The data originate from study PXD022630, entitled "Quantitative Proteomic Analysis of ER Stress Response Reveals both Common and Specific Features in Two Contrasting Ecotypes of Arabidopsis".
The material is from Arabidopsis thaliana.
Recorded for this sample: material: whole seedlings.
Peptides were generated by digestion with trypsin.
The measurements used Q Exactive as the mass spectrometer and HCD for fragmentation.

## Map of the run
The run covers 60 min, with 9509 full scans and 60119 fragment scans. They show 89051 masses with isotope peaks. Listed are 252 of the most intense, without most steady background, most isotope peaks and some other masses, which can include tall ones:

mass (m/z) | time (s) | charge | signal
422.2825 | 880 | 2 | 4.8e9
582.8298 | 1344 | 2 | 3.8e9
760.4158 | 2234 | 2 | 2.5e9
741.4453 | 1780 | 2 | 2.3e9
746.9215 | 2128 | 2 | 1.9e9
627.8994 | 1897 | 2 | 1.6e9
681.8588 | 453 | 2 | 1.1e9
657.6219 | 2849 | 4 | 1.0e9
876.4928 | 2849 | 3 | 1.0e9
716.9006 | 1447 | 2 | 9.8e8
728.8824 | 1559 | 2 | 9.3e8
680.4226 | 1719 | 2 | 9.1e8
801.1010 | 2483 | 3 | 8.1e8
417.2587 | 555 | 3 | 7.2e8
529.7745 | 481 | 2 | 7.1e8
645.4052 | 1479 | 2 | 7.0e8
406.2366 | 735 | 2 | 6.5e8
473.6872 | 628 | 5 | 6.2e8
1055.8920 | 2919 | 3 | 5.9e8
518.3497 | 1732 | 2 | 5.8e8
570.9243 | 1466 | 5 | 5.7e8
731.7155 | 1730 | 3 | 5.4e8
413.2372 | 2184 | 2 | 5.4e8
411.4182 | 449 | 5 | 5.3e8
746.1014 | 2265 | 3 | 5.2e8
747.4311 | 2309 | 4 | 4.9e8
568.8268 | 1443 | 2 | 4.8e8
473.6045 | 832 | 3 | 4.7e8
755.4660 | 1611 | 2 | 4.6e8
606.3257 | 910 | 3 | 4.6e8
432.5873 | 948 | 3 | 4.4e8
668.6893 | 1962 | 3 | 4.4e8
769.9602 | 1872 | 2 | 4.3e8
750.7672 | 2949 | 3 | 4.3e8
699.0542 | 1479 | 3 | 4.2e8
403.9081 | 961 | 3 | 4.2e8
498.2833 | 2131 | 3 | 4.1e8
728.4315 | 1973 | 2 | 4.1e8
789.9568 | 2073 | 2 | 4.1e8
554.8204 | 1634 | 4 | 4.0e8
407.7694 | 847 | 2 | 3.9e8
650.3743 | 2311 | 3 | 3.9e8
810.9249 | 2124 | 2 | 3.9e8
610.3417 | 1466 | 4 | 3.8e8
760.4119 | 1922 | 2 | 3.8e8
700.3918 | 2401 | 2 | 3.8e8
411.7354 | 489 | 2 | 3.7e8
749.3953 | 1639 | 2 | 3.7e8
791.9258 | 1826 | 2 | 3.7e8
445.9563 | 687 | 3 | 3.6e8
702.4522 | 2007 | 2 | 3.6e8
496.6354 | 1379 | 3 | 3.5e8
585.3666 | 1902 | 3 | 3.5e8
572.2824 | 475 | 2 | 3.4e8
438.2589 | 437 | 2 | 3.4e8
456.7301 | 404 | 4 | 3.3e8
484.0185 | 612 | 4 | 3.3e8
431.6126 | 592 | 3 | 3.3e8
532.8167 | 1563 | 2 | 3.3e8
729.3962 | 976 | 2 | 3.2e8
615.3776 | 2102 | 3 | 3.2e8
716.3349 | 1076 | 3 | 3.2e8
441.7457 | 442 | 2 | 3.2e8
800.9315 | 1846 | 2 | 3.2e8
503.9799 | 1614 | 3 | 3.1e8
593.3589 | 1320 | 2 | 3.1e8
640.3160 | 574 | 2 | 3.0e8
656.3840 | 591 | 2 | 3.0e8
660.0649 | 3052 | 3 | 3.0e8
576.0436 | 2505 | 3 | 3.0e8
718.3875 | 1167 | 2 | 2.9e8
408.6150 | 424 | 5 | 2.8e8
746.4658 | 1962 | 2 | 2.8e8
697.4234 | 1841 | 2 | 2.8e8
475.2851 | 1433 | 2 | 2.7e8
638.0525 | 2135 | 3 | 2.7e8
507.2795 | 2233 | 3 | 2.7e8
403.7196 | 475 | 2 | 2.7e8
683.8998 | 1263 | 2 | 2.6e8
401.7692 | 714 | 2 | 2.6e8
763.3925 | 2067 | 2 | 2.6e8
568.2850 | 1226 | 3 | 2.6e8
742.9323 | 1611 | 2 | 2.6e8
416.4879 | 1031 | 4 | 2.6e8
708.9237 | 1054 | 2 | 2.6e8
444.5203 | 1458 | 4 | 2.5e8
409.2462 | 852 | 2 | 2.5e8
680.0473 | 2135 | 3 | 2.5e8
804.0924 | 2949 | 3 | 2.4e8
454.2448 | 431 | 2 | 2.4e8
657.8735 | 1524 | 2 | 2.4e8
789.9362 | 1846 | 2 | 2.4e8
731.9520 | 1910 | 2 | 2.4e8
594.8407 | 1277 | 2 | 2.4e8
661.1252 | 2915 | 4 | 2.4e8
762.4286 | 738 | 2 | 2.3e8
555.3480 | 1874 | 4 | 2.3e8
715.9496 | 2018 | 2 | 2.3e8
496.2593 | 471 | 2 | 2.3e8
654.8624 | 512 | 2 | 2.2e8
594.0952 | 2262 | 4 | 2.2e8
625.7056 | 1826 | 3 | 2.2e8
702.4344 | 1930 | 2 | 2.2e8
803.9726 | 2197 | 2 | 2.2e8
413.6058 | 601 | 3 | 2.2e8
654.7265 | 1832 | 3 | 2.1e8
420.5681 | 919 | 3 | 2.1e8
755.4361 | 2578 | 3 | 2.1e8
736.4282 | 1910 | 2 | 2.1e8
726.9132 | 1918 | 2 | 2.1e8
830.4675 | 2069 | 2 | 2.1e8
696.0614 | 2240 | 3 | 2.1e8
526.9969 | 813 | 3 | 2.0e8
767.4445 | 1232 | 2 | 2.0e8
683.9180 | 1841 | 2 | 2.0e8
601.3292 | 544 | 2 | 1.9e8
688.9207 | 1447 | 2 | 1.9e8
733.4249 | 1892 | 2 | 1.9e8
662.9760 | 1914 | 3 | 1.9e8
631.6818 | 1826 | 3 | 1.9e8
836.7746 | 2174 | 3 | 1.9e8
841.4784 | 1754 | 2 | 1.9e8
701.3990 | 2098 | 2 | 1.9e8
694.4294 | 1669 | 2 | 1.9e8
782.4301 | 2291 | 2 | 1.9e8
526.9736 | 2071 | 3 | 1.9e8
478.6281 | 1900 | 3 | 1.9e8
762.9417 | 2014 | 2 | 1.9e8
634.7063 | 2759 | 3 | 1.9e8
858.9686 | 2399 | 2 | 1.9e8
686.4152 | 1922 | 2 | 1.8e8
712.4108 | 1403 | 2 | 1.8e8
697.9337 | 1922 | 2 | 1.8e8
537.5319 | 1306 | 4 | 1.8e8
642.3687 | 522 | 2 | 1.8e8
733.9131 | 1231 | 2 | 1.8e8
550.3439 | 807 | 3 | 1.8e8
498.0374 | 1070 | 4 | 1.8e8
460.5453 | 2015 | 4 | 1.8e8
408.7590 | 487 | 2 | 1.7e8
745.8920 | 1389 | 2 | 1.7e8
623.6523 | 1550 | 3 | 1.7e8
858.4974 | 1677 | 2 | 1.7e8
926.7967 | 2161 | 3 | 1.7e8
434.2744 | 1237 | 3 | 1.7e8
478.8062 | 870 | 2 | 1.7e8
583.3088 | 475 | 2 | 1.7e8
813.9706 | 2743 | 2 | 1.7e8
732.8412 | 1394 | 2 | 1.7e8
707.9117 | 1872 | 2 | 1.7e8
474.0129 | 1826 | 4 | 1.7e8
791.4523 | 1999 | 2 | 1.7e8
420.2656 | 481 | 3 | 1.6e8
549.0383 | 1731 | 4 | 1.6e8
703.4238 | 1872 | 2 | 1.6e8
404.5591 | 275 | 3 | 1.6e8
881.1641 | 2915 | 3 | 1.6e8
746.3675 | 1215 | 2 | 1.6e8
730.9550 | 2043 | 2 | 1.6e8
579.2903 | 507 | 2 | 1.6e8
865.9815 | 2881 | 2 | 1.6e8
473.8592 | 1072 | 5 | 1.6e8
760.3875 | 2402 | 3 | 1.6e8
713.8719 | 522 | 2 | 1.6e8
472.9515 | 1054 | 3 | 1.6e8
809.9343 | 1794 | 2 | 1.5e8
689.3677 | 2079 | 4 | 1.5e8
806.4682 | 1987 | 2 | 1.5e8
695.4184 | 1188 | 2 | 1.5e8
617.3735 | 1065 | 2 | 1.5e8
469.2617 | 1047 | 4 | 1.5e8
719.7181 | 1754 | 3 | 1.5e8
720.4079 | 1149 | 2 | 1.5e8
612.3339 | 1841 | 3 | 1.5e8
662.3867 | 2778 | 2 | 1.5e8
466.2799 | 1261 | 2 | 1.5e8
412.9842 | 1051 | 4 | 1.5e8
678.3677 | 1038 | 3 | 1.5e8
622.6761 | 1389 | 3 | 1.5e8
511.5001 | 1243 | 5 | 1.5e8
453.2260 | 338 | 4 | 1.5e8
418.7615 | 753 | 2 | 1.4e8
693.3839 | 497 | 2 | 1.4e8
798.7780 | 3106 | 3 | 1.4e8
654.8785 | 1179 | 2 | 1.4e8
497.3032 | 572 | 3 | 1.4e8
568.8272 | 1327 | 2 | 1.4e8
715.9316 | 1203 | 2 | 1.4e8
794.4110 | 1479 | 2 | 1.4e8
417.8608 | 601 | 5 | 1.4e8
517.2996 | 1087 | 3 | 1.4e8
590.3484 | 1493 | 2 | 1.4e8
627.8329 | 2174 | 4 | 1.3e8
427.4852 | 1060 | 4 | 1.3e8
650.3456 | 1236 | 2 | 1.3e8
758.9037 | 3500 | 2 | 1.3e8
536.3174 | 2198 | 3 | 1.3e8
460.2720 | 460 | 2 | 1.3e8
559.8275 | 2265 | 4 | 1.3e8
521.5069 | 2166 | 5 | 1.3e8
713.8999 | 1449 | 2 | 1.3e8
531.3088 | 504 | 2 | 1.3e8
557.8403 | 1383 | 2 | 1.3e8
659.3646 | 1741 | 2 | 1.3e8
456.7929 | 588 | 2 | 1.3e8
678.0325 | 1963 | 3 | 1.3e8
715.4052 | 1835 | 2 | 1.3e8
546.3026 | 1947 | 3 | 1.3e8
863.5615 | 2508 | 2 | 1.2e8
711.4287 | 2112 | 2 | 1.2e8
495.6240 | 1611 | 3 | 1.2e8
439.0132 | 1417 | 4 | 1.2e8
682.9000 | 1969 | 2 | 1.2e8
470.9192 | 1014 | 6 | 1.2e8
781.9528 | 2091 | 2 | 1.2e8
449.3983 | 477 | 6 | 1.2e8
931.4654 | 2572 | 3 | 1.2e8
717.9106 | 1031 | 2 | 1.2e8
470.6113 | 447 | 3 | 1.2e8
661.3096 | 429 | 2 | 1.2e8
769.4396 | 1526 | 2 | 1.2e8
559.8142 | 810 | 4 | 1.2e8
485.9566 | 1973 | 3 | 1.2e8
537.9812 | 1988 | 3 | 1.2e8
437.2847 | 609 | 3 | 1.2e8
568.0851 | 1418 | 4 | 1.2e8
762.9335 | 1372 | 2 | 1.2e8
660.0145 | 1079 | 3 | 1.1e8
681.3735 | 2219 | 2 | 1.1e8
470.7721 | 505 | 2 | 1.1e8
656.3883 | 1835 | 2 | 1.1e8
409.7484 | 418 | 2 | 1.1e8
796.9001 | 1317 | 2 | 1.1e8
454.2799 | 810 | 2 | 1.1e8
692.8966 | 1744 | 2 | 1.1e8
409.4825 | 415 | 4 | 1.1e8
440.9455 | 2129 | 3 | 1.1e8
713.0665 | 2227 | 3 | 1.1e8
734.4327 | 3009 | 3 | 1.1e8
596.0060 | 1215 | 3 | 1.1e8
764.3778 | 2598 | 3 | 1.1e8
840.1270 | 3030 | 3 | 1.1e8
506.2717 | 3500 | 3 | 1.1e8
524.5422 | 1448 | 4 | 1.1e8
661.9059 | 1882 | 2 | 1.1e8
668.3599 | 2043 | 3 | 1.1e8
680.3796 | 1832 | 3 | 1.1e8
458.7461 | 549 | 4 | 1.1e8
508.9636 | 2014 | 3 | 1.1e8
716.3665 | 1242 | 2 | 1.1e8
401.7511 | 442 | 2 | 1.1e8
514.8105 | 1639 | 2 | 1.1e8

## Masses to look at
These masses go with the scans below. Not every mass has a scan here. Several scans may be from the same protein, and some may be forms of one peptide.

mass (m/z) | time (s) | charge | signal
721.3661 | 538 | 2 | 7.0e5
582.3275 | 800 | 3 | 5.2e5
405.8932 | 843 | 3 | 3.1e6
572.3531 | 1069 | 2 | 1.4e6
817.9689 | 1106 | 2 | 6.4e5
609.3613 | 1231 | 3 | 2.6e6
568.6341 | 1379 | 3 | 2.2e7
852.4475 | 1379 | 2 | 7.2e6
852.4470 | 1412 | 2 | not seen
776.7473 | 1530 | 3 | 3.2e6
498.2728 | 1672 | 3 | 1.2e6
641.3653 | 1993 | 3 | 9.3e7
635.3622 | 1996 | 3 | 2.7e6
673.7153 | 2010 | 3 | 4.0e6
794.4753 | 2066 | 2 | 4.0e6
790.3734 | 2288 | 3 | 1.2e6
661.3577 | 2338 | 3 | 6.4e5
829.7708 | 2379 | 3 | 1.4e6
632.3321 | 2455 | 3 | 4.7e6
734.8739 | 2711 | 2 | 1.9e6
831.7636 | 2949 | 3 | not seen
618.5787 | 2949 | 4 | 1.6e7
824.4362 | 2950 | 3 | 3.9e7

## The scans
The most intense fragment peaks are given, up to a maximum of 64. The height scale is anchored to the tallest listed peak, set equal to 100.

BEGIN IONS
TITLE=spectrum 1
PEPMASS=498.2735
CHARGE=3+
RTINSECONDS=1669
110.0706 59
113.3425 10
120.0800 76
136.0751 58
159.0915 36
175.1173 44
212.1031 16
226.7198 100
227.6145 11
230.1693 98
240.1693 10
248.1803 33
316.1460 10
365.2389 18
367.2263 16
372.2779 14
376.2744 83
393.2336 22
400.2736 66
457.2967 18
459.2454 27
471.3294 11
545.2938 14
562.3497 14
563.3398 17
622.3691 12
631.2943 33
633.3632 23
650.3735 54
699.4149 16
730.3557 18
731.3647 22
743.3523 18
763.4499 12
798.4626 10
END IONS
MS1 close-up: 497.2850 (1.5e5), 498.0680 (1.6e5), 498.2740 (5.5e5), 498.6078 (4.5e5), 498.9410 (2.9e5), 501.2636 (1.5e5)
Fragment ions: 175.1173 y1, 459.2454 y3, 631.2943 y5, 316.1460 y5^2, 730.3557 y6, 393.2336 b1, 563.3398 b3, 650.3735 b4, 763.4499 b5, 365.2389 a1, 622.3691 a4, 110.0706 imm H, 120.0800 imm F, 136.0751 imm Y, 230.1693 tag ion
Ranking:
#1 [+229.1629]-YIGSLVGDFHR 0.99

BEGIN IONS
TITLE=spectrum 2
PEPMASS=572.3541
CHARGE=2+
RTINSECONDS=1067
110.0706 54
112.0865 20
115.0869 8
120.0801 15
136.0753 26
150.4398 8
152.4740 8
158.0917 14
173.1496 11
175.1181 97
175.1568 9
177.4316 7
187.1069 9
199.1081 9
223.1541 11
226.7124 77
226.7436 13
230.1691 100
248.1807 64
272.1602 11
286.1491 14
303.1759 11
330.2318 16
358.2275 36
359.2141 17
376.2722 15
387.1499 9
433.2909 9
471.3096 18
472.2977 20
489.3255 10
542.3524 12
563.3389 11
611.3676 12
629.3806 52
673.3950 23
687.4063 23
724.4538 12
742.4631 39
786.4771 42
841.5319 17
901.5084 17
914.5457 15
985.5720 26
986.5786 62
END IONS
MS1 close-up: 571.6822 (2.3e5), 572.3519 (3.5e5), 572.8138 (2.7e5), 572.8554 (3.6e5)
Fragment ions: 175.1181 y1, 303.1759 y2, 673.3950 y6, 786.4771 y7, 358.2275 b1, 471.3096 b2, 542.3524 b3, 629.3806 b4, 742.4631 b5, 841.5319 b6, 158.0917 y1-NH3, 286.1491 y2-NH3, 611.3676 b4-H2O, 724.4538 b5-H2O, 330.2318 a1, 272.1602 int. IAS, 112.0865 imm R-NH3, 230.1691 tag ion
Ranking:
#1 [+229.1629]-QIASLVQR 0.99

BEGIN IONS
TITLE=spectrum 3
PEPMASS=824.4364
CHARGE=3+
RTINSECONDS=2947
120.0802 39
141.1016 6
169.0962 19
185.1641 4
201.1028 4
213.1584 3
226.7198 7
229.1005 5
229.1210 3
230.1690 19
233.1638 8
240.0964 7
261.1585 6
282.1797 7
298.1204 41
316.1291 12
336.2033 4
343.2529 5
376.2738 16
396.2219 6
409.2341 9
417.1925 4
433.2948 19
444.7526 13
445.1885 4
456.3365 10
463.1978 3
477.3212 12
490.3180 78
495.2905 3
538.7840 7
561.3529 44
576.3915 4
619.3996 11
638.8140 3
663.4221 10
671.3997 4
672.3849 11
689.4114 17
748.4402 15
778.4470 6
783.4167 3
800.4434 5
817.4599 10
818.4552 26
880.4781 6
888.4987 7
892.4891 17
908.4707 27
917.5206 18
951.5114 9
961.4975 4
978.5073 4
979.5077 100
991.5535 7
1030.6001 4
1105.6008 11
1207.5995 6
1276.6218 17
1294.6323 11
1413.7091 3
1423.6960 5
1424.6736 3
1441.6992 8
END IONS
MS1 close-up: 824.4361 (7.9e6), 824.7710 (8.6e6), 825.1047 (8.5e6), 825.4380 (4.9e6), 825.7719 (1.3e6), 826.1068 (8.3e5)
Fragment ions: 376.2738 y1, 433.2948 y2, 490.3180 y3, 561.3529 y4, 689.4114 y5, 818.4552 y6, 917.5206 y7, 1030.6001 y8, 343.2529 b1, 456.3365 b2, 619.3996 b3, 748.4402 b4, 908.4707 b5, 979.5077 b6, 1207.5995 b8, 1294.6323 b9, 1441.6992 b10, 672.3849 y5-NH3, 800.4434 y6-H2O, 961.4975 b6-H2O, 1276.6218 b9-H2O, 1423.6960 b10-H2O, 880.4781 a5, 951.5114 a6, 1413.7091 a10, 141.1016 int. AP-CO, 169.0962 int. AP, 185.1641 int. IV-CO, 201.1028 int. PM-CO, 213.1584 int. IV, 229.1005 int. PM, 229.1210 int. VE, 233.1638 int. FI-CO, 261.1585 int. FI, 298.1204 int. PMS-H2O, 316.1291 int. PMS, 463.1978 int. PMSF, 120.0802 imm F, 230.1690 tag ion
Ranking:
#1 [+229.1629]-LLYEC[+57.0215]APMSFIVEQAGGK[+229.1629] 0.99

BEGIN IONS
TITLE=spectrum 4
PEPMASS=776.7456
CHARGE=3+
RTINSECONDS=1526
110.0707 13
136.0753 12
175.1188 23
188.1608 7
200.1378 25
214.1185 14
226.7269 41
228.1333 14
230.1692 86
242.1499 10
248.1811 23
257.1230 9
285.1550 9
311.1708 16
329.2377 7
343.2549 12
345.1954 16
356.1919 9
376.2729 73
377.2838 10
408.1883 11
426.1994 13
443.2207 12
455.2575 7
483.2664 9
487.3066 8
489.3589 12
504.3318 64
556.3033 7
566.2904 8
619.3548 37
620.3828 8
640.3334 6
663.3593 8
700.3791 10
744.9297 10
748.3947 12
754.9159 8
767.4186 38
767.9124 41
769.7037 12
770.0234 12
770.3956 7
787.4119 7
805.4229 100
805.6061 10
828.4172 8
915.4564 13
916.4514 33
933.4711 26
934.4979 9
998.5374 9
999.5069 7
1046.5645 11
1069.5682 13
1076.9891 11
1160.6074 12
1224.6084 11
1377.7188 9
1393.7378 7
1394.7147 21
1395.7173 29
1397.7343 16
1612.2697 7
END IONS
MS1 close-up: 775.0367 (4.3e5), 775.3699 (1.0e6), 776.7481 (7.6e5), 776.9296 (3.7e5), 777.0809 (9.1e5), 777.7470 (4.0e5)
Fragment ions: 376.2729 y1, 504.3318 y2, 619.3548 y3, 748.3947 y4, 805.4229 y5, 933.4711 y6, 1046.5645 y7, 1160.6074 y8, 242.1499 b3, 443.2207 b5, 556.3033 b6, 998.5374 b11, 1069.5682 b12, 1395.7173 b15, 487.3066 y2-NH3, 787.4119 y5-H2O, 915.4564 y6-H2O, 916.4514 y6-NH3, 934.4979 y16-H2O^2, 311.1708 b4-H2O, 426.1994 b5-NH3, 640.3334 b7-NH3, 1377.7188 b15-H2O, 200.1378 int. NL-CO, 214.1185 int. VN, 228.1333 int. NL, 257.1230 int. QGA, 285.1550 int. GVQ, 356.1919 int. NIQ, 455.2575 int. VNIQ, 230.1692 tag ion
Ranking:
#1 AGISNLTGVQGAVNIQGEDQK[+229.1629] 0.99

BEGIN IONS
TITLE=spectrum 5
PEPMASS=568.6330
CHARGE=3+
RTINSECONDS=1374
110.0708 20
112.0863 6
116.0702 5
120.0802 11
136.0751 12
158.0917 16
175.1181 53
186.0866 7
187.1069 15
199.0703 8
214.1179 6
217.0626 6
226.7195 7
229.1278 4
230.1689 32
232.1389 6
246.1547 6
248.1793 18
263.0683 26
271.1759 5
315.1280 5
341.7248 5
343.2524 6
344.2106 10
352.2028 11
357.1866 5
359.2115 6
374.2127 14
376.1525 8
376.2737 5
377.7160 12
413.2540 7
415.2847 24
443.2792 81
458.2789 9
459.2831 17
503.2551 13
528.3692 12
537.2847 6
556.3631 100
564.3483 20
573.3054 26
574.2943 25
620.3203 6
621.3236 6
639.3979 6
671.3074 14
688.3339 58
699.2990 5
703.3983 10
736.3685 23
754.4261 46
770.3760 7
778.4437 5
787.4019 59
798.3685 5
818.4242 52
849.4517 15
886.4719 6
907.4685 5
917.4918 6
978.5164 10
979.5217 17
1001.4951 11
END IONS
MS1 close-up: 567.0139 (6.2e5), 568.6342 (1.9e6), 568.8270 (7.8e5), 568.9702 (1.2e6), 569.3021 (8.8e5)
Fragment ions: 175.1181 y1, 246.1547 y2, 374.2127 y3, 503.2551 y4, 574.2943 y5, 688.3339 y6, 787.4019 y7, 886.4719 y8, 1001.4951 y9, 344.2106 b2, 443.2792 b3, 556.3631 b4, 703.3983 b5, 818.4242 b6, 917.4918 b7, 158.0917 y1-NH3, 229.1278 y2-NH3, 357.1866 y3-NH3, 671.3074 y6-NH3, 770.3760 y7-NH3, 639.3979 b5-CH4SO, 754.4261 b6-CH4SO, 415.2847 a3, 528.3692 a4, 186.0866 int. NA, 214.1179 int. VN, 263.0683 int. M[+15.9949]D, 315.1280 int. NAE, 376.1525 int. IM[+15.9949]D, 112.0863 imm R-NH3, 230.1689 tag ion
Ranking:
#1 [+229.1629]-GGVIM[+15.9949]DVVNAEQAR 0.99

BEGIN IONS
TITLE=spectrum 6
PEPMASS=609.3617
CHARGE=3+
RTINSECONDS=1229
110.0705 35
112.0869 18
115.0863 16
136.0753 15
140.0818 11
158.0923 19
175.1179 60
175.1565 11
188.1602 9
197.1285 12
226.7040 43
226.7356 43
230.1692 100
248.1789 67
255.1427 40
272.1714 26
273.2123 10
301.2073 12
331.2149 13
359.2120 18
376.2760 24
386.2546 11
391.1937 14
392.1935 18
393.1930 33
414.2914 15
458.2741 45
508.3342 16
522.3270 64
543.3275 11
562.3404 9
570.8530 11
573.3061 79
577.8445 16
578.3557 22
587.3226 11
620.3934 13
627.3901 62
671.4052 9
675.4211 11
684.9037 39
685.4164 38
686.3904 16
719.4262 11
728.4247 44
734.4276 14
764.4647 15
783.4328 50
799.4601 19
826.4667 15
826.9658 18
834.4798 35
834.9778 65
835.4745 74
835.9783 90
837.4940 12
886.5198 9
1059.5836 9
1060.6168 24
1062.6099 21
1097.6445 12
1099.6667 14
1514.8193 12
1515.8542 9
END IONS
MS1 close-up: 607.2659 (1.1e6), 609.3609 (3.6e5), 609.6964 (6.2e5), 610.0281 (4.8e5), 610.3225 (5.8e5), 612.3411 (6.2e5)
Fragment ions: 175.1179 y1, 272.1714 y2, 783.4328 y7, 627.3901 y9^2, 359.2120 b1, 458.2741 b2, 573.3061 b3, 686.3904 b4, 522.3270 b5^2, 570.8530 b6^2, 620.3934 b7^2, 684.9037 b8^2, 728.4247 b9^2, 158.0923 y1-NH3, 255.1427 y2-NH3, 562.3404 b6-NH3^2, 719.4262 b9-H2O^2, 331.2149 a1, 112.0869 imm R-NH3, 230.1692 tag ion, 685.4164 b8^2 M+1
Ranking:
#1 [+229.1629]-EVDIK[+229.1629]PVESVPR 0.99

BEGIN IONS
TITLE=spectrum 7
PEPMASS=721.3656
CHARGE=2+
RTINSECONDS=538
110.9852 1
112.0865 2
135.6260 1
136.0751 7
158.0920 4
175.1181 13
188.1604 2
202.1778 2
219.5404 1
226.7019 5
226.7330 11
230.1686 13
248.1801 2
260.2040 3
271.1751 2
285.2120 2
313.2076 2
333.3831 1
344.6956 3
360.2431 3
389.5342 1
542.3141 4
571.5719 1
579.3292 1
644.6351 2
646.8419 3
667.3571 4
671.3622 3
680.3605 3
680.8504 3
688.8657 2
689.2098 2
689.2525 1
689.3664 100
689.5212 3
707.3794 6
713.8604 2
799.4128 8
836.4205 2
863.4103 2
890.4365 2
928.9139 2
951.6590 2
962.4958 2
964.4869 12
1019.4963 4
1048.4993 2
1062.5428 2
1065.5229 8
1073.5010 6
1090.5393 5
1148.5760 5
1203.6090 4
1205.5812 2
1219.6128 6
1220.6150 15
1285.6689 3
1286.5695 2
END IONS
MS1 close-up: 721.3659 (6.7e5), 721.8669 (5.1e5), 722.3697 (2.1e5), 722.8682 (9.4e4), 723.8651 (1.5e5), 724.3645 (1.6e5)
Fragment ions: 175.1181 y1, 579.3292 y5, 707.3794 y6, 836.4205 y7, 964.4869 y8, 1065.5229 y9, 863.4103 b5, 158.0920 y1-NH3, 271.1751 y2-NH3, 1048.4993 y9-NH3, 542.3141 b3-CH4SO, 671.3622 b4-CH4SO, 799.4128 b5-CH4SO, 1019.4963 b7-CH4SO, 1090.5393 b8-CH4SO, 1203.6090 b9-CH4SO, 689.3664 p-CH4SO^2, 112.0865 imm R-NH3, 136.0751 imm Y, 230.1686 tag ion
Ranking:
#1 [+229.1629]-M[+15.9949]TQEQYGALR 0.99

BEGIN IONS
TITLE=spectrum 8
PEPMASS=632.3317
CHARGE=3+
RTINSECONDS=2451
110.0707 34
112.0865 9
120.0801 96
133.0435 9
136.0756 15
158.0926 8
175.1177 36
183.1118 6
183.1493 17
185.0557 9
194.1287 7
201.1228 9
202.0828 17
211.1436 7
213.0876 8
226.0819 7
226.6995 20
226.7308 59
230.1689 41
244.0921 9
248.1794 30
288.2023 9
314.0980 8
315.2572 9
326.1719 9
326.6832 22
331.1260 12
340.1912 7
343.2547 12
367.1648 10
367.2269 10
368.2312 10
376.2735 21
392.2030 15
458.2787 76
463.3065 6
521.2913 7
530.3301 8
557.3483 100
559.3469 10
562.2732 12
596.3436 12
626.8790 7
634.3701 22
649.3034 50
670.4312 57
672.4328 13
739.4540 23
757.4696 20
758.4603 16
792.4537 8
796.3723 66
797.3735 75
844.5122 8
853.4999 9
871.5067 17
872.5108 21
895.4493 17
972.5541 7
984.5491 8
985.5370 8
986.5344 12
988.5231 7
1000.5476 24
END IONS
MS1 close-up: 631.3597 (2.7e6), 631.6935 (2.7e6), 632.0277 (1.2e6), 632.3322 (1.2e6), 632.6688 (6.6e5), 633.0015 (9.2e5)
Fragment ions: 175.1177 y1, 288.2023 y2, 562.2732 y4, 649.3034 y5, 796.3723 y6, 895.4493 y7, 343.2547 b1, 458.2787 b2, 557.3483 b3, 670.4312 b4, 757.4696 b5, 871.5067 b6, 1000.5476 b7, 158.0926 y1-NH3, 739.4540 b5-H2O, 853.4999 b6-H2O, 315.2572 a1, 972.5541 a7, 183.1118 int. IS-H2O, 201.1228 int. IS, 202.0828 int. SN, 226.0819 int. NE-H2O, 244.0921 int. NE, 331.1260 int. SNE, 112.0865 imm R-NH3, 120.0801 imm F, 133.0435 imm C(cam), 230.1689 tag ion, 758.4603 b5 M+1
Ranking:
#1 [+229.1629]-LDVISNEVFSNC[+57.0215]LR 0.99

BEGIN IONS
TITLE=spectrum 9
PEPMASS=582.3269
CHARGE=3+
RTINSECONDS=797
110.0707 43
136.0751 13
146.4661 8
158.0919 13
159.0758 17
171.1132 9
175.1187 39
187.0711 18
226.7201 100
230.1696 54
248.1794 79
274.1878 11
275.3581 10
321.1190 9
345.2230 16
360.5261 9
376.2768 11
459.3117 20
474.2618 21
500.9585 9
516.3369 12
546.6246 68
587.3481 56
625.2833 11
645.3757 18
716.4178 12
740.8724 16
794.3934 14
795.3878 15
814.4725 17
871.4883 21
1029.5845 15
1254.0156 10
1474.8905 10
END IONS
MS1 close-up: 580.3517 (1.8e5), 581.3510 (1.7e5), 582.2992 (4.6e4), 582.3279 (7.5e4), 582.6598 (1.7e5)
Fragment ions: 175.1187 y1, 274.1878 y2, 345.2230 y3, 474.2618 y4, 587.3481 y5, 814.4725 y7, 871.4883 y8, 1029.5845 y10, 459.3117 b2, 516.3369 b3, 645.3757 b4, 716.4178 b5, 158.0919 y1-NH3, 230.1696 tag ion
Ranking:
#1 TK[+229.1629]GEAGTGNIIEAVR 0.99

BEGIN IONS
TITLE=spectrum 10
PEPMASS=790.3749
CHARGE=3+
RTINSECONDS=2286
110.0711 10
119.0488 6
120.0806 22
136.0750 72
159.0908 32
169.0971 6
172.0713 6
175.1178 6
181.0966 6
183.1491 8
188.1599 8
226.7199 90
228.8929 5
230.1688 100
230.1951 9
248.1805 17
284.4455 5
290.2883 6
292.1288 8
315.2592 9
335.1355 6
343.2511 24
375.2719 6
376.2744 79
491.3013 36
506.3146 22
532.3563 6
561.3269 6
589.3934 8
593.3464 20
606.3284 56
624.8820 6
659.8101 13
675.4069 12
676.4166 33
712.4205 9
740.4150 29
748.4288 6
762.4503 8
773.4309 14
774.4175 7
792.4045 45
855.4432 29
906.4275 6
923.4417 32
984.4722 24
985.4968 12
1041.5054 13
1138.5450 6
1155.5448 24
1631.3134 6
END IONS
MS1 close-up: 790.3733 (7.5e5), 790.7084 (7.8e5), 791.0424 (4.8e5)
Fragment ions: 376.2744 y1, 491.3013 y2, 606.3284 y3, 792.4045 y4, 923.4417 y5, 343.2511 b1, 506.3146 b2, 593.3464 b3, 740.4150 b4, 855.4432 b5, 984.4722 b6, 1041.5054 b7, 1155.5448 b8, 906.4275 y5-NH3, 315.2592 a1, 712.4205 a4, 172.0713 int. GN, 292.1288 int. YQ, 335.1355 int. GNY, 120.0806 imm F, 136.0750 imm Y, 159.0908 imm W, 230.1688 tag ion
Ranking:
#1 [+229.1629]-IYSFN[+0.9840]EGNYQMWDDK[+229.1629] 0.99

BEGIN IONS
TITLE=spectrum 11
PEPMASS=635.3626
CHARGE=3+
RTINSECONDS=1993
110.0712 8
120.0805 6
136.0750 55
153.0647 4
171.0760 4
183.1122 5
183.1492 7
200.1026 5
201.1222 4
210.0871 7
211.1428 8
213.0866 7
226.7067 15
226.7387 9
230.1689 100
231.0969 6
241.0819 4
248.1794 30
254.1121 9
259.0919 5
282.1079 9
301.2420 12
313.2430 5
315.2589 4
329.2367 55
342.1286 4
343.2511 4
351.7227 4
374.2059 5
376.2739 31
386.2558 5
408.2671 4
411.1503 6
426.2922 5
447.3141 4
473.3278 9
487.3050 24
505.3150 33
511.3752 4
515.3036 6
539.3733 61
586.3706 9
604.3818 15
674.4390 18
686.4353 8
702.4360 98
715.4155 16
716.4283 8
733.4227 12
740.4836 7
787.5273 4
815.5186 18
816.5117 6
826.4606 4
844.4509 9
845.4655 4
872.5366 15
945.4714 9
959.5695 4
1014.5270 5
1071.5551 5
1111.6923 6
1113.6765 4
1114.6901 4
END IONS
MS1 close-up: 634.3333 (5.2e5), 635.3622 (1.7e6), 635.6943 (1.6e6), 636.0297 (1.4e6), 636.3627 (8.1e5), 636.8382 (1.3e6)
Fragment ions: no assignments
Ranking: not identified

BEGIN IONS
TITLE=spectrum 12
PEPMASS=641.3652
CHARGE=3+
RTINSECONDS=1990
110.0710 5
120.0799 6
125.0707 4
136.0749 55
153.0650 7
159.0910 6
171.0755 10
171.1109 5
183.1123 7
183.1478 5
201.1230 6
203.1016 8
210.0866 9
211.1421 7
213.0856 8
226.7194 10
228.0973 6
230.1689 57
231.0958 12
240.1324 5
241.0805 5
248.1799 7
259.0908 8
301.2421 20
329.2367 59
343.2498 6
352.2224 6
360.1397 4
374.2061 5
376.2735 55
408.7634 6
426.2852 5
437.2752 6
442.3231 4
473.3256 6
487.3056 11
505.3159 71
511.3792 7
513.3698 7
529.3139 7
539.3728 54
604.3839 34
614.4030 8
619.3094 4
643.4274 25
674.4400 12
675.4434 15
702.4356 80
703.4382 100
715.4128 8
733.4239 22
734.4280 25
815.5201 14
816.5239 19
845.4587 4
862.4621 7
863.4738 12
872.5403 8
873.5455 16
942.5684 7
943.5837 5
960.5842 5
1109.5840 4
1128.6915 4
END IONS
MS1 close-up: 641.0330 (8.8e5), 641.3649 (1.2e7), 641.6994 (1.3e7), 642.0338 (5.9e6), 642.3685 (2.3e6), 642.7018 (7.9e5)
Fragment ions: 376.2735 y1, 505.3159 y2, 604.3839 y3, 733.4239 y4, 862.4621 y5, 329.2367 b1, 426.2852 b2, 539.3728 b3, 702.4356 b4, 815.5201 b5, 872.5403 b6, 487.3056 y2-H2O, 715.4128 y4-H2O, 301.2421 a1, 511.3792 a3, 674.4400 a4, 171.1109 int. IG, 183.1478 int. PL-CO, 203.1016 int. TE-CO, 211.1421 int. PL, 213.0856 int. TE-H2O, 231.0958 int. TE, 241.0805 int. EE-H2O, 259.0908 int. EE, 360.1397 int. TEE, 374.2061 int. PLY, 136.0749 imm Y, 230.1689 tag ion
Ranking:
#1 [+229.1629]-VPLYIGSTEEVEK[+229.1629] 0.99

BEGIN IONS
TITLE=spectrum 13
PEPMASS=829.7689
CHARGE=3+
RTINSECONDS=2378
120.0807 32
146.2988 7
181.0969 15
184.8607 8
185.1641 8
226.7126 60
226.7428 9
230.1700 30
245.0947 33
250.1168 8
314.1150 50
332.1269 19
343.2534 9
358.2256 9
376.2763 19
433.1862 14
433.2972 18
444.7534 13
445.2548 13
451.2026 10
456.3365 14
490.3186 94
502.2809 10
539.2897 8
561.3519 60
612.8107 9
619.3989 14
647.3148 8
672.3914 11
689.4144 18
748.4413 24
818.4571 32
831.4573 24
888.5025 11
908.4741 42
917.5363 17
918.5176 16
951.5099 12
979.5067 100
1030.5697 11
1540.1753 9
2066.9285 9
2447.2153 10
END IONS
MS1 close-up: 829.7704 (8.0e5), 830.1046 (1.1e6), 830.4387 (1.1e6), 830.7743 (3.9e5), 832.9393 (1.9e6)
Compared with scan 3, this peptide measures about 16.00 Da heavier. The peaks in common include scan 3's b6, y1, y2, y3, y4, y5, y6 and y7.
Fragment ions: 376.2763 y1, 433.2972 y2, 490.3186 y3, 561.3519 y4, 689.4144 y5, 818.4571 y6, 917.5363 y7, 343.2534 b1, 456.3365 b2, 619.3989 b3, 748.4413 b4, 908.4741 b5, 979.5067 b6, 672.3914 y5-NH3, 951.5099 a6, 245.0947 int. PM[+15.9949], 314.1150 int. PM[+15.9949]S-H2O, 332.1269 int. PM[+15.9949]S, 120.0807 imm F, 230.1700 tag ion
Ranking:
#1 [+229.1629]-LLYEC[+57.0215]APM[+15.9949]SFIVEQAGGK[+229.1629] 0.99

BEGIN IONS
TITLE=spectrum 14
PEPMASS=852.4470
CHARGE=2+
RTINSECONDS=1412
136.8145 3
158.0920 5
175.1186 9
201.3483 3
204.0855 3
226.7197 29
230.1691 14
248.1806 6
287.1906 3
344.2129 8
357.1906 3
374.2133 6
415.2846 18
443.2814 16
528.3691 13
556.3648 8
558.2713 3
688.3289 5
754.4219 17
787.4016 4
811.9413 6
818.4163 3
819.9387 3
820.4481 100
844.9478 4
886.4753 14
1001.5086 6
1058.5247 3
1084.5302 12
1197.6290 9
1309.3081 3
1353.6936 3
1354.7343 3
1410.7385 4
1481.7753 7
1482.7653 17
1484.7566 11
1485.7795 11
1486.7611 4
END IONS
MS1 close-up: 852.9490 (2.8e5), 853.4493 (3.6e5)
Same neutral mass as scan 5, at another charge. Recurring here: scan 5's b4, b6, y1, y3, y6, y7, y8 and y9.
Fragment ions: 175.1186 y1, 374.2133 y3, 688.3289 y6, 787.4016 y7, 886.4753 y8, 1001.5086 y9, 287.1906 b1, 344.2129 b2, 443.2814 b3, 556.3648 b4, 818.4163 b6, 158.0920 y1-NH3, 357.1906 y3-NH3, 1084.5302 y10-CH4SO, 1197.6290 y11-CH4SO, 1353.6936 y13-CH4SO, 754.4219 b6-CH4SO, 415.2846 a3, 528.3691 a4, 820.4481 p-CH4SO^2, 230.1691 tag ion
Ranking:
#1 [+229.1629]-GGVIM[+15.9949]DVVNAEQAR 0.99

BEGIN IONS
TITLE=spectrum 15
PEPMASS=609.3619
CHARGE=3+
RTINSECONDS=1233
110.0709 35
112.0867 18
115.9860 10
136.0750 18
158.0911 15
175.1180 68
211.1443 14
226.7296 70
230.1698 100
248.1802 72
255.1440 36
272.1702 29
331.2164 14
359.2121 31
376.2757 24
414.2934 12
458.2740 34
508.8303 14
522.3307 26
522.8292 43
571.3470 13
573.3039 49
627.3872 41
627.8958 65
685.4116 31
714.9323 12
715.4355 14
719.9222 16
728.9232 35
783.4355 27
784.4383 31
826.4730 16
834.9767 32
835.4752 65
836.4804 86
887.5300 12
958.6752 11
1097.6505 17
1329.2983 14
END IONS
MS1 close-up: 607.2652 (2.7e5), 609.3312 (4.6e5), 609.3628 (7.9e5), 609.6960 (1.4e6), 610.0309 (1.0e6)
Same precursor as scan 6 and at about the same time. Shared peaks include that scan's b1, b2, b3, b5^2, y1, y2, y7 and y9^2.
Fragment ions: 175.1180 y1, 272.1702 y2, 783.4355 y7, 627.3872 y9^2, 359.2121 b1, 458.2740 b2, 573.3039 b3, 522.3307 b5^2, 826.4730 b11^2, 158.0911 y1-NH3, 255.1440 y2-NH3, 719.9222 b9-NH3^2, 331.2164 a1, 112.0867 imm R-NH3, 230.1698 tag ion
Ranking:
#1 [+229.1629]-EVDIK[+229.1629]PVESVPR 0.99

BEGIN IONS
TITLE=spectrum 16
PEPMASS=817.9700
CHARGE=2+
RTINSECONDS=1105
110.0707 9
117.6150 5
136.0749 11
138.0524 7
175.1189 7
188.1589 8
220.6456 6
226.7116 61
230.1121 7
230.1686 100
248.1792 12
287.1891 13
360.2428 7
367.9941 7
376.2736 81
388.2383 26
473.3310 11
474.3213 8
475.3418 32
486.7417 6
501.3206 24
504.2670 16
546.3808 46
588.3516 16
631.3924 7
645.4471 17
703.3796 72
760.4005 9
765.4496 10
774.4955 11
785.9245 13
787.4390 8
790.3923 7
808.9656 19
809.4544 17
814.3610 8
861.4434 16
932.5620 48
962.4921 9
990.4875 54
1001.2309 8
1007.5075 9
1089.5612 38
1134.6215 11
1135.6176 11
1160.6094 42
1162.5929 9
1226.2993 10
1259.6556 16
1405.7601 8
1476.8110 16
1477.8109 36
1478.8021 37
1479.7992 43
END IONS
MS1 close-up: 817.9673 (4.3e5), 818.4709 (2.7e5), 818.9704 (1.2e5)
Fragment ions: 376.2736 y1, 475.3418 y2, 546.3808 y3, 645.4471 y4, 774.4955 y5, 932.5620 y7, 1134.6215 y9, 287.1891 b1, 388.2383 b2, 501.3206 b3, 588.3516 b4, 703.3796 b5, 760.4005 b6, 861.4434 b7, 990.4875 b8, 1089.5612 b9, 1160.6094 b10, 1259.6556 b11, 360.2428 a2, 473.3310 a3, 962.4921 a8, 808.9656 p-H2O^2, 809.4544 p-NH3^2, 230.1686 tag ion, 1135.6176 y9 M+1
Ranking:
#1 [+229.1629]-GTLSDGTEVAVK[+229.1629] 0.99

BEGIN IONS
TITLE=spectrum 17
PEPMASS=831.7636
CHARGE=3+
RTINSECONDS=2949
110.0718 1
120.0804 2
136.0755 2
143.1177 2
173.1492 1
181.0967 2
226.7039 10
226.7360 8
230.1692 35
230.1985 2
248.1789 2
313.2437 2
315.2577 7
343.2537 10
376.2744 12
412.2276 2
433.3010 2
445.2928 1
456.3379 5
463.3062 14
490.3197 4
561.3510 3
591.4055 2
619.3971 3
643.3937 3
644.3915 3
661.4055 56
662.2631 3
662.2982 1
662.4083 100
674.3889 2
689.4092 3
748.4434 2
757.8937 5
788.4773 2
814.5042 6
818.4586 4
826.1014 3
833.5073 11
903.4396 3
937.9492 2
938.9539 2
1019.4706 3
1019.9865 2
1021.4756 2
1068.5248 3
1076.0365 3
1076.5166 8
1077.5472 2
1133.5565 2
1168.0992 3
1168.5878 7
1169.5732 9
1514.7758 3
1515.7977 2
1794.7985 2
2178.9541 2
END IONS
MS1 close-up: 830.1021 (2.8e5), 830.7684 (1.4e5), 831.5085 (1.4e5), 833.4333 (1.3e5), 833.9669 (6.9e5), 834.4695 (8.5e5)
Relative to scan 3, this peptide measures about 21.98 Da heavier. Shared peaks include that scan's b2, b3, b4, y1, y2, y3, y4 and y5.
Fragment ions: 376.2744 y1, 433.3010 y2, 490.3197 y3, 561.3510 y4, 689.4092 y5, 1514.7758 y12, 757.8937 y12^2, 937.9492 y15^2, 1019.4706 y16^2, 1076.0365 y17^2, 343.2537 b1, 456.3379 b2, 619.3971 b3, 748.4434 b4, 315.2577 a1, 591.4055 a3, 826.1014 p-NH3^3, 120.0804 imm F, 136.0755 imm Y, 230.1692 tag ion, 1019.9865 y16^2 M+1, 1515.7977 y12 M+1
Ranking:
#1 [+229.1629]-LLYEC[+57.0215]APMSFIVEQAGGK[+229.1629] plus a sodium ion in place of a proton (+21.982 Da), site not determined 0.90

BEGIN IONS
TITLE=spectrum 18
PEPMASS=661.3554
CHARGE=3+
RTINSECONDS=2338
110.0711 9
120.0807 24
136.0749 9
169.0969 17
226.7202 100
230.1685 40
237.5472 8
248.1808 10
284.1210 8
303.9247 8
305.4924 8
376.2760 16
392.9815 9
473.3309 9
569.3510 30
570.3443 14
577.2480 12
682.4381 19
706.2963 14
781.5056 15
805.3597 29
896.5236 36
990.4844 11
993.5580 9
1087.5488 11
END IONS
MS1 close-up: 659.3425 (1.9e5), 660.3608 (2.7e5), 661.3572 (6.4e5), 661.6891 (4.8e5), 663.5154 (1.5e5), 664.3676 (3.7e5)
Fragment ions: 577.2480 y4, 706.2963 y5, 805.3597 y6, 569.3510 b3, 682.4381 b4, 781.5056 b5, 896.5236 b6, 993.5580 b7, 284.1210 int. DPA, 230.1685 tag ion, 570.3443 b3 M+1
Ranking:
#1 [+229.1629]-PLELVDPAIVENC[+57.0215]QR 0.99

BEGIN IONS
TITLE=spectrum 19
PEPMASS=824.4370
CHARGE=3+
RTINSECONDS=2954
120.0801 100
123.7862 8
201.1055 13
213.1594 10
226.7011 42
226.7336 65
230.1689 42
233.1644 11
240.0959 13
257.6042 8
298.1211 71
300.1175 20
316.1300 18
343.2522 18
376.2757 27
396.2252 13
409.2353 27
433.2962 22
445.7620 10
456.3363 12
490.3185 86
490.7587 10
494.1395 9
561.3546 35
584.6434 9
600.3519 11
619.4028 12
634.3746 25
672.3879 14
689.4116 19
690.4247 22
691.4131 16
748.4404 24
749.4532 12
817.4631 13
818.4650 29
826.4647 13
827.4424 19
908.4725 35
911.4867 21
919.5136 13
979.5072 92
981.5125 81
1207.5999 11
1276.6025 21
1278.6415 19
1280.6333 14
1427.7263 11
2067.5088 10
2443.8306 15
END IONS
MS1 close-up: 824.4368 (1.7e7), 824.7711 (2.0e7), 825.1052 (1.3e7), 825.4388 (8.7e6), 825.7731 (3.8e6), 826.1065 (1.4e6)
The same precursor as scan 3 and at about the same time. The peaks in common include scan 3's b6, b8, y1, y2, y3, y4, y5 and y6.
Fragment ions: 376.2757 y1, 433.2962 y2, 490.3185 y3, 561.3546 y4, 689.4116 y5, 818.4650 y6, 343.2522 b1, 456.3363 b2, 619.4028 b3, 748.4404 b4, 908.4725 b5, 979.5072 b6, 1207.5999 b8, 672.3879 y5-NH3, 213.1594 int. IV, 298.1211 int. PMS-H2O, 316.1300 int. PMS, 120.0801 imm F, 230.1689 tag ion, 749.4532 b4 M+1
Ranking:
#1 [+229.1629]-LLYEC[+57.0215]APMSFIVEQAGGK[+229.1629] 0.99

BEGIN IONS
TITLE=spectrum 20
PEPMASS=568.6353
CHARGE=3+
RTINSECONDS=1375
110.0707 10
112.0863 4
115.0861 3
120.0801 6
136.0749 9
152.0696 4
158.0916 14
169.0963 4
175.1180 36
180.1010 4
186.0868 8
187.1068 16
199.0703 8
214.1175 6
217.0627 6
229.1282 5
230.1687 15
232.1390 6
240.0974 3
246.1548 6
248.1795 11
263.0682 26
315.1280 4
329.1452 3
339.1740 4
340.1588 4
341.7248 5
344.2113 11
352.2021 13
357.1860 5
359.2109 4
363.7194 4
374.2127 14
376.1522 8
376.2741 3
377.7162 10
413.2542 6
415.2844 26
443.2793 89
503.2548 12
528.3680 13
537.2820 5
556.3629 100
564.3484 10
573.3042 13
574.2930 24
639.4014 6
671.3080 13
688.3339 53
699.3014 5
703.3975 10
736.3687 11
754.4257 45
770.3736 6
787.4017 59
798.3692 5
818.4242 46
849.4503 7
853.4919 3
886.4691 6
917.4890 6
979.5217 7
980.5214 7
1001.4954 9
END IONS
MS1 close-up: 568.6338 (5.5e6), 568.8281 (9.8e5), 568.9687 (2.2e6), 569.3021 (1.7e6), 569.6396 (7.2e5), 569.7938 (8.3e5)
The same neutral mass as scan 14, at another charge. Shared peaks include scan 14's b4, b6, y1, y3, y6, y7, y8 and y9.
Fragment ions: 175.1180 y1, 246.1548 y2, 374.2127 y3, 503.2548 y4, 574.2930 y5, 688.3339 y6, 787.4017 y7, 886.4691 y8, 1001.4954 y9, 344.2113 b2, 443.2793 b3, 556.3629 b4, 703.3975 b5, 818.4242 b6, 917.4890 b7, 158.0916 y1-NH3, 229.1282 y2-NH3, 357.1860 y3-NH3, 671.3080 y6-NH3, 770.3736 y7-NH3, 639.4014 b5-CH4SO, 754.4257 b6-CH4SO, 853.4919 b7-CH4SO, 415.2844 a3, 528.3680 a4, 186.0868 int. NA, 214.1175 int. VN, 263.0682 int. M[+15.9949]D, 315.1280 int. NAE, 329.1452 int. AEQ, 376.1522 int. IM[+15.9949]D, 112.0863 imm R-NH3, 230.1687 tag ion
Ranking:
#1 [+229.1629]-GGVIM[+15.9949]DVVNAEQAR 0.99

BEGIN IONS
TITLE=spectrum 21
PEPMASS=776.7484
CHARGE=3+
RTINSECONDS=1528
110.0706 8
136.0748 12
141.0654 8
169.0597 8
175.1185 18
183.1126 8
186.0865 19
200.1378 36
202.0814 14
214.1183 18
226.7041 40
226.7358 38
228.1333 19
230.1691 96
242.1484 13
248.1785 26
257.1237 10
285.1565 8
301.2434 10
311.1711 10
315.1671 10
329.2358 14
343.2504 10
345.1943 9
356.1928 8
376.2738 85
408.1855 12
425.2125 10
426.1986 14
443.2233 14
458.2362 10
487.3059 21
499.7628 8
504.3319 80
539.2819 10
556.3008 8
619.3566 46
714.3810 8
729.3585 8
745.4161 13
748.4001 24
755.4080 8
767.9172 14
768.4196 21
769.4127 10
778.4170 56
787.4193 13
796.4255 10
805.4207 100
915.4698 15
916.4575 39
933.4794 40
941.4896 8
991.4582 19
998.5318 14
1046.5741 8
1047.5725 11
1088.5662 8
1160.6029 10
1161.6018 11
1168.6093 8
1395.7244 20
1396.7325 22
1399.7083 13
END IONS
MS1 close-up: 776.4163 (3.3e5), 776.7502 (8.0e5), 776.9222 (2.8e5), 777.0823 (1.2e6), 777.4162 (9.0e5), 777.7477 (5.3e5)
The same precursor as scan 4 and at about the same time. The peaks in common include scan 4's y1, y2, y3, y4, y5, y6, y7 and y8.
Fragment ions: 376.2738 y1, 504.3319 y2, 619.3566 y3, 748.4001 y4, 805.4207 y5, 933.4794 y6, 1046.5741 y7, 1160.6029 y8, 242.1484 b3, 443.2233 b5, 556.3008 b6, 714.3810 b8, 941.4896 b10, 998.5318 b11, 487.3059 y2-NH3, 787.4193 y5-H2O, 915.4698 y6-H2O, 916.4575 y6-NH3, 458.2362 y6-H2O^2, 311.1711 b4-H2O, 425.2125 b5-H2O, 426.1986 b5-NH3, 539.2819 b6-NH3, 796.4255 b9-NH3, 186.0865 int. QG, 200.1378 int. NL-CO, 202.0814 int. SN, 214.1183 int. VN, 228.1333 int. NL, 257.1237 int. QGA, 285.1565 int. GVQ, 315.1671 int. ISN, 356.1928 int. NIQ, 230.1691 tag ion, 1161.6018 y8 M+1
Ranking:
#1 AGISNLTGVQGAVNIQGEDQK[+229.1629] 0.99

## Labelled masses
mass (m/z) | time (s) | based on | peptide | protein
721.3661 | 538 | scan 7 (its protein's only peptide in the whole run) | [+229.1629]-M[+15.9949]TQEQYGALR | GATA-type transcription activator N-terminal domain-containing protein (A0A384KZA2) (rests on one peptide)
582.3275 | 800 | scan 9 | TK[+229.1629]GEAGTGNIIEAVR | PDX13
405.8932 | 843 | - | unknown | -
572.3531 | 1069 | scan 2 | [+229.1629]-QIASLVQR | CFBP1
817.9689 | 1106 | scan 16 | [+229.1629]-GTLSDGTEVAVK[+229.1629] | CRK10
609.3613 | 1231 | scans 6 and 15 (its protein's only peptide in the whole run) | [+229.1629]-EVDIK[+229.1629]PVESVPR | OBAP1A (rests on one peptide)
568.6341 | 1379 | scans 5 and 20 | [+229.1629]-GGVIM[+15.9949]DVVNAEQAR | PDX13 (or a close relative)
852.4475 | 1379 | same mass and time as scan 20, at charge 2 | [+229.1629]-GGVIM[+15.9949]DVVNAEQAR | PDX13 (or a close relative)
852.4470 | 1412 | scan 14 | [+229.1629]-GGVIM[+15.9949]DVVNAEQAR | PDX13 (or a close relative)
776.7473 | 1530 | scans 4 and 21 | AGISNLTGVQGAVNIQGEDQK[+229.1629] | CFBP1
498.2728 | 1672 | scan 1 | [+229.1629]-YIGSLVGDFHR | CFBP1
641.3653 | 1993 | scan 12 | [+229.1629]-VPLYIGSTEEVEK[+229.1629] | CFBP1
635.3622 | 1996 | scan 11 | unknown | -
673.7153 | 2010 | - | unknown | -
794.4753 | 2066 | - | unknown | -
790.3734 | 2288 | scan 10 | [+229.1629]-IYSFN[+0.9840]EGNYQMWDDK[+229.1629] | CFBP1
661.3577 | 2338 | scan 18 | [+229.1629]-PLELVDPAIVENC[+57.0215]QR | CRK10
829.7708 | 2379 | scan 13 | [+229.1629]-LLYEC[+57.0215]APM[+15.9949]SFIVEQAGGK[+229.1629] | CFBP1
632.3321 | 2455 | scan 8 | [+229.1629]-LDVISNEVFSNC[+57.0215]LR | CFBP1
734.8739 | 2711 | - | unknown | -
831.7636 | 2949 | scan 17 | [+229.1629]-LLYEC[+57.0215]APMSFIVEQAGGK[+229.1629] and a sodium ion in place of a proton (+21.982 Da), position not fixed by the fragments | CFBP1
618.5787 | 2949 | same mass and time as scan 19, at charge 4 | [+229.1629]-LLYEC[+57.0215]APMSFIVEQAGGK[+229.1629] | CFBP1
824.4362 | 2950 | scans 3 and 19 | [+229.1629]-LLYEC[+57.0215]APMSFIVEQAGGK[+229.1629] | CFBP1

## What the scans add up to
- Scans 1, 2, 3, 4, 8, 10, 12, 13, 17, 19 and 21: 7 peptides of Fructose-1,6-bisphosphatase 1, chloroplastic (CFBP1, P25851). These scans cover residues 113-141, 143-156, 293-307, 329-339, 362-379 and 399-411 of its 417 residues.
- Scans 5, 9, 14 and 20: 2 peptides of Pyridoxal 5'-phosphate synthase subunit PDX1.3 (PDX13, Q8L940). These scans cover residues 35-48 and 164-178 of its 309 residues. 1 of the peptides could also come from a close relative.
- Scans 16 and 18: 2 peptides of Cysteine-rich receptor-like protein kinase 10 (CRK10, Q8GYA4). These scans cover residues 365-376 and 574-588 of its 669 residues.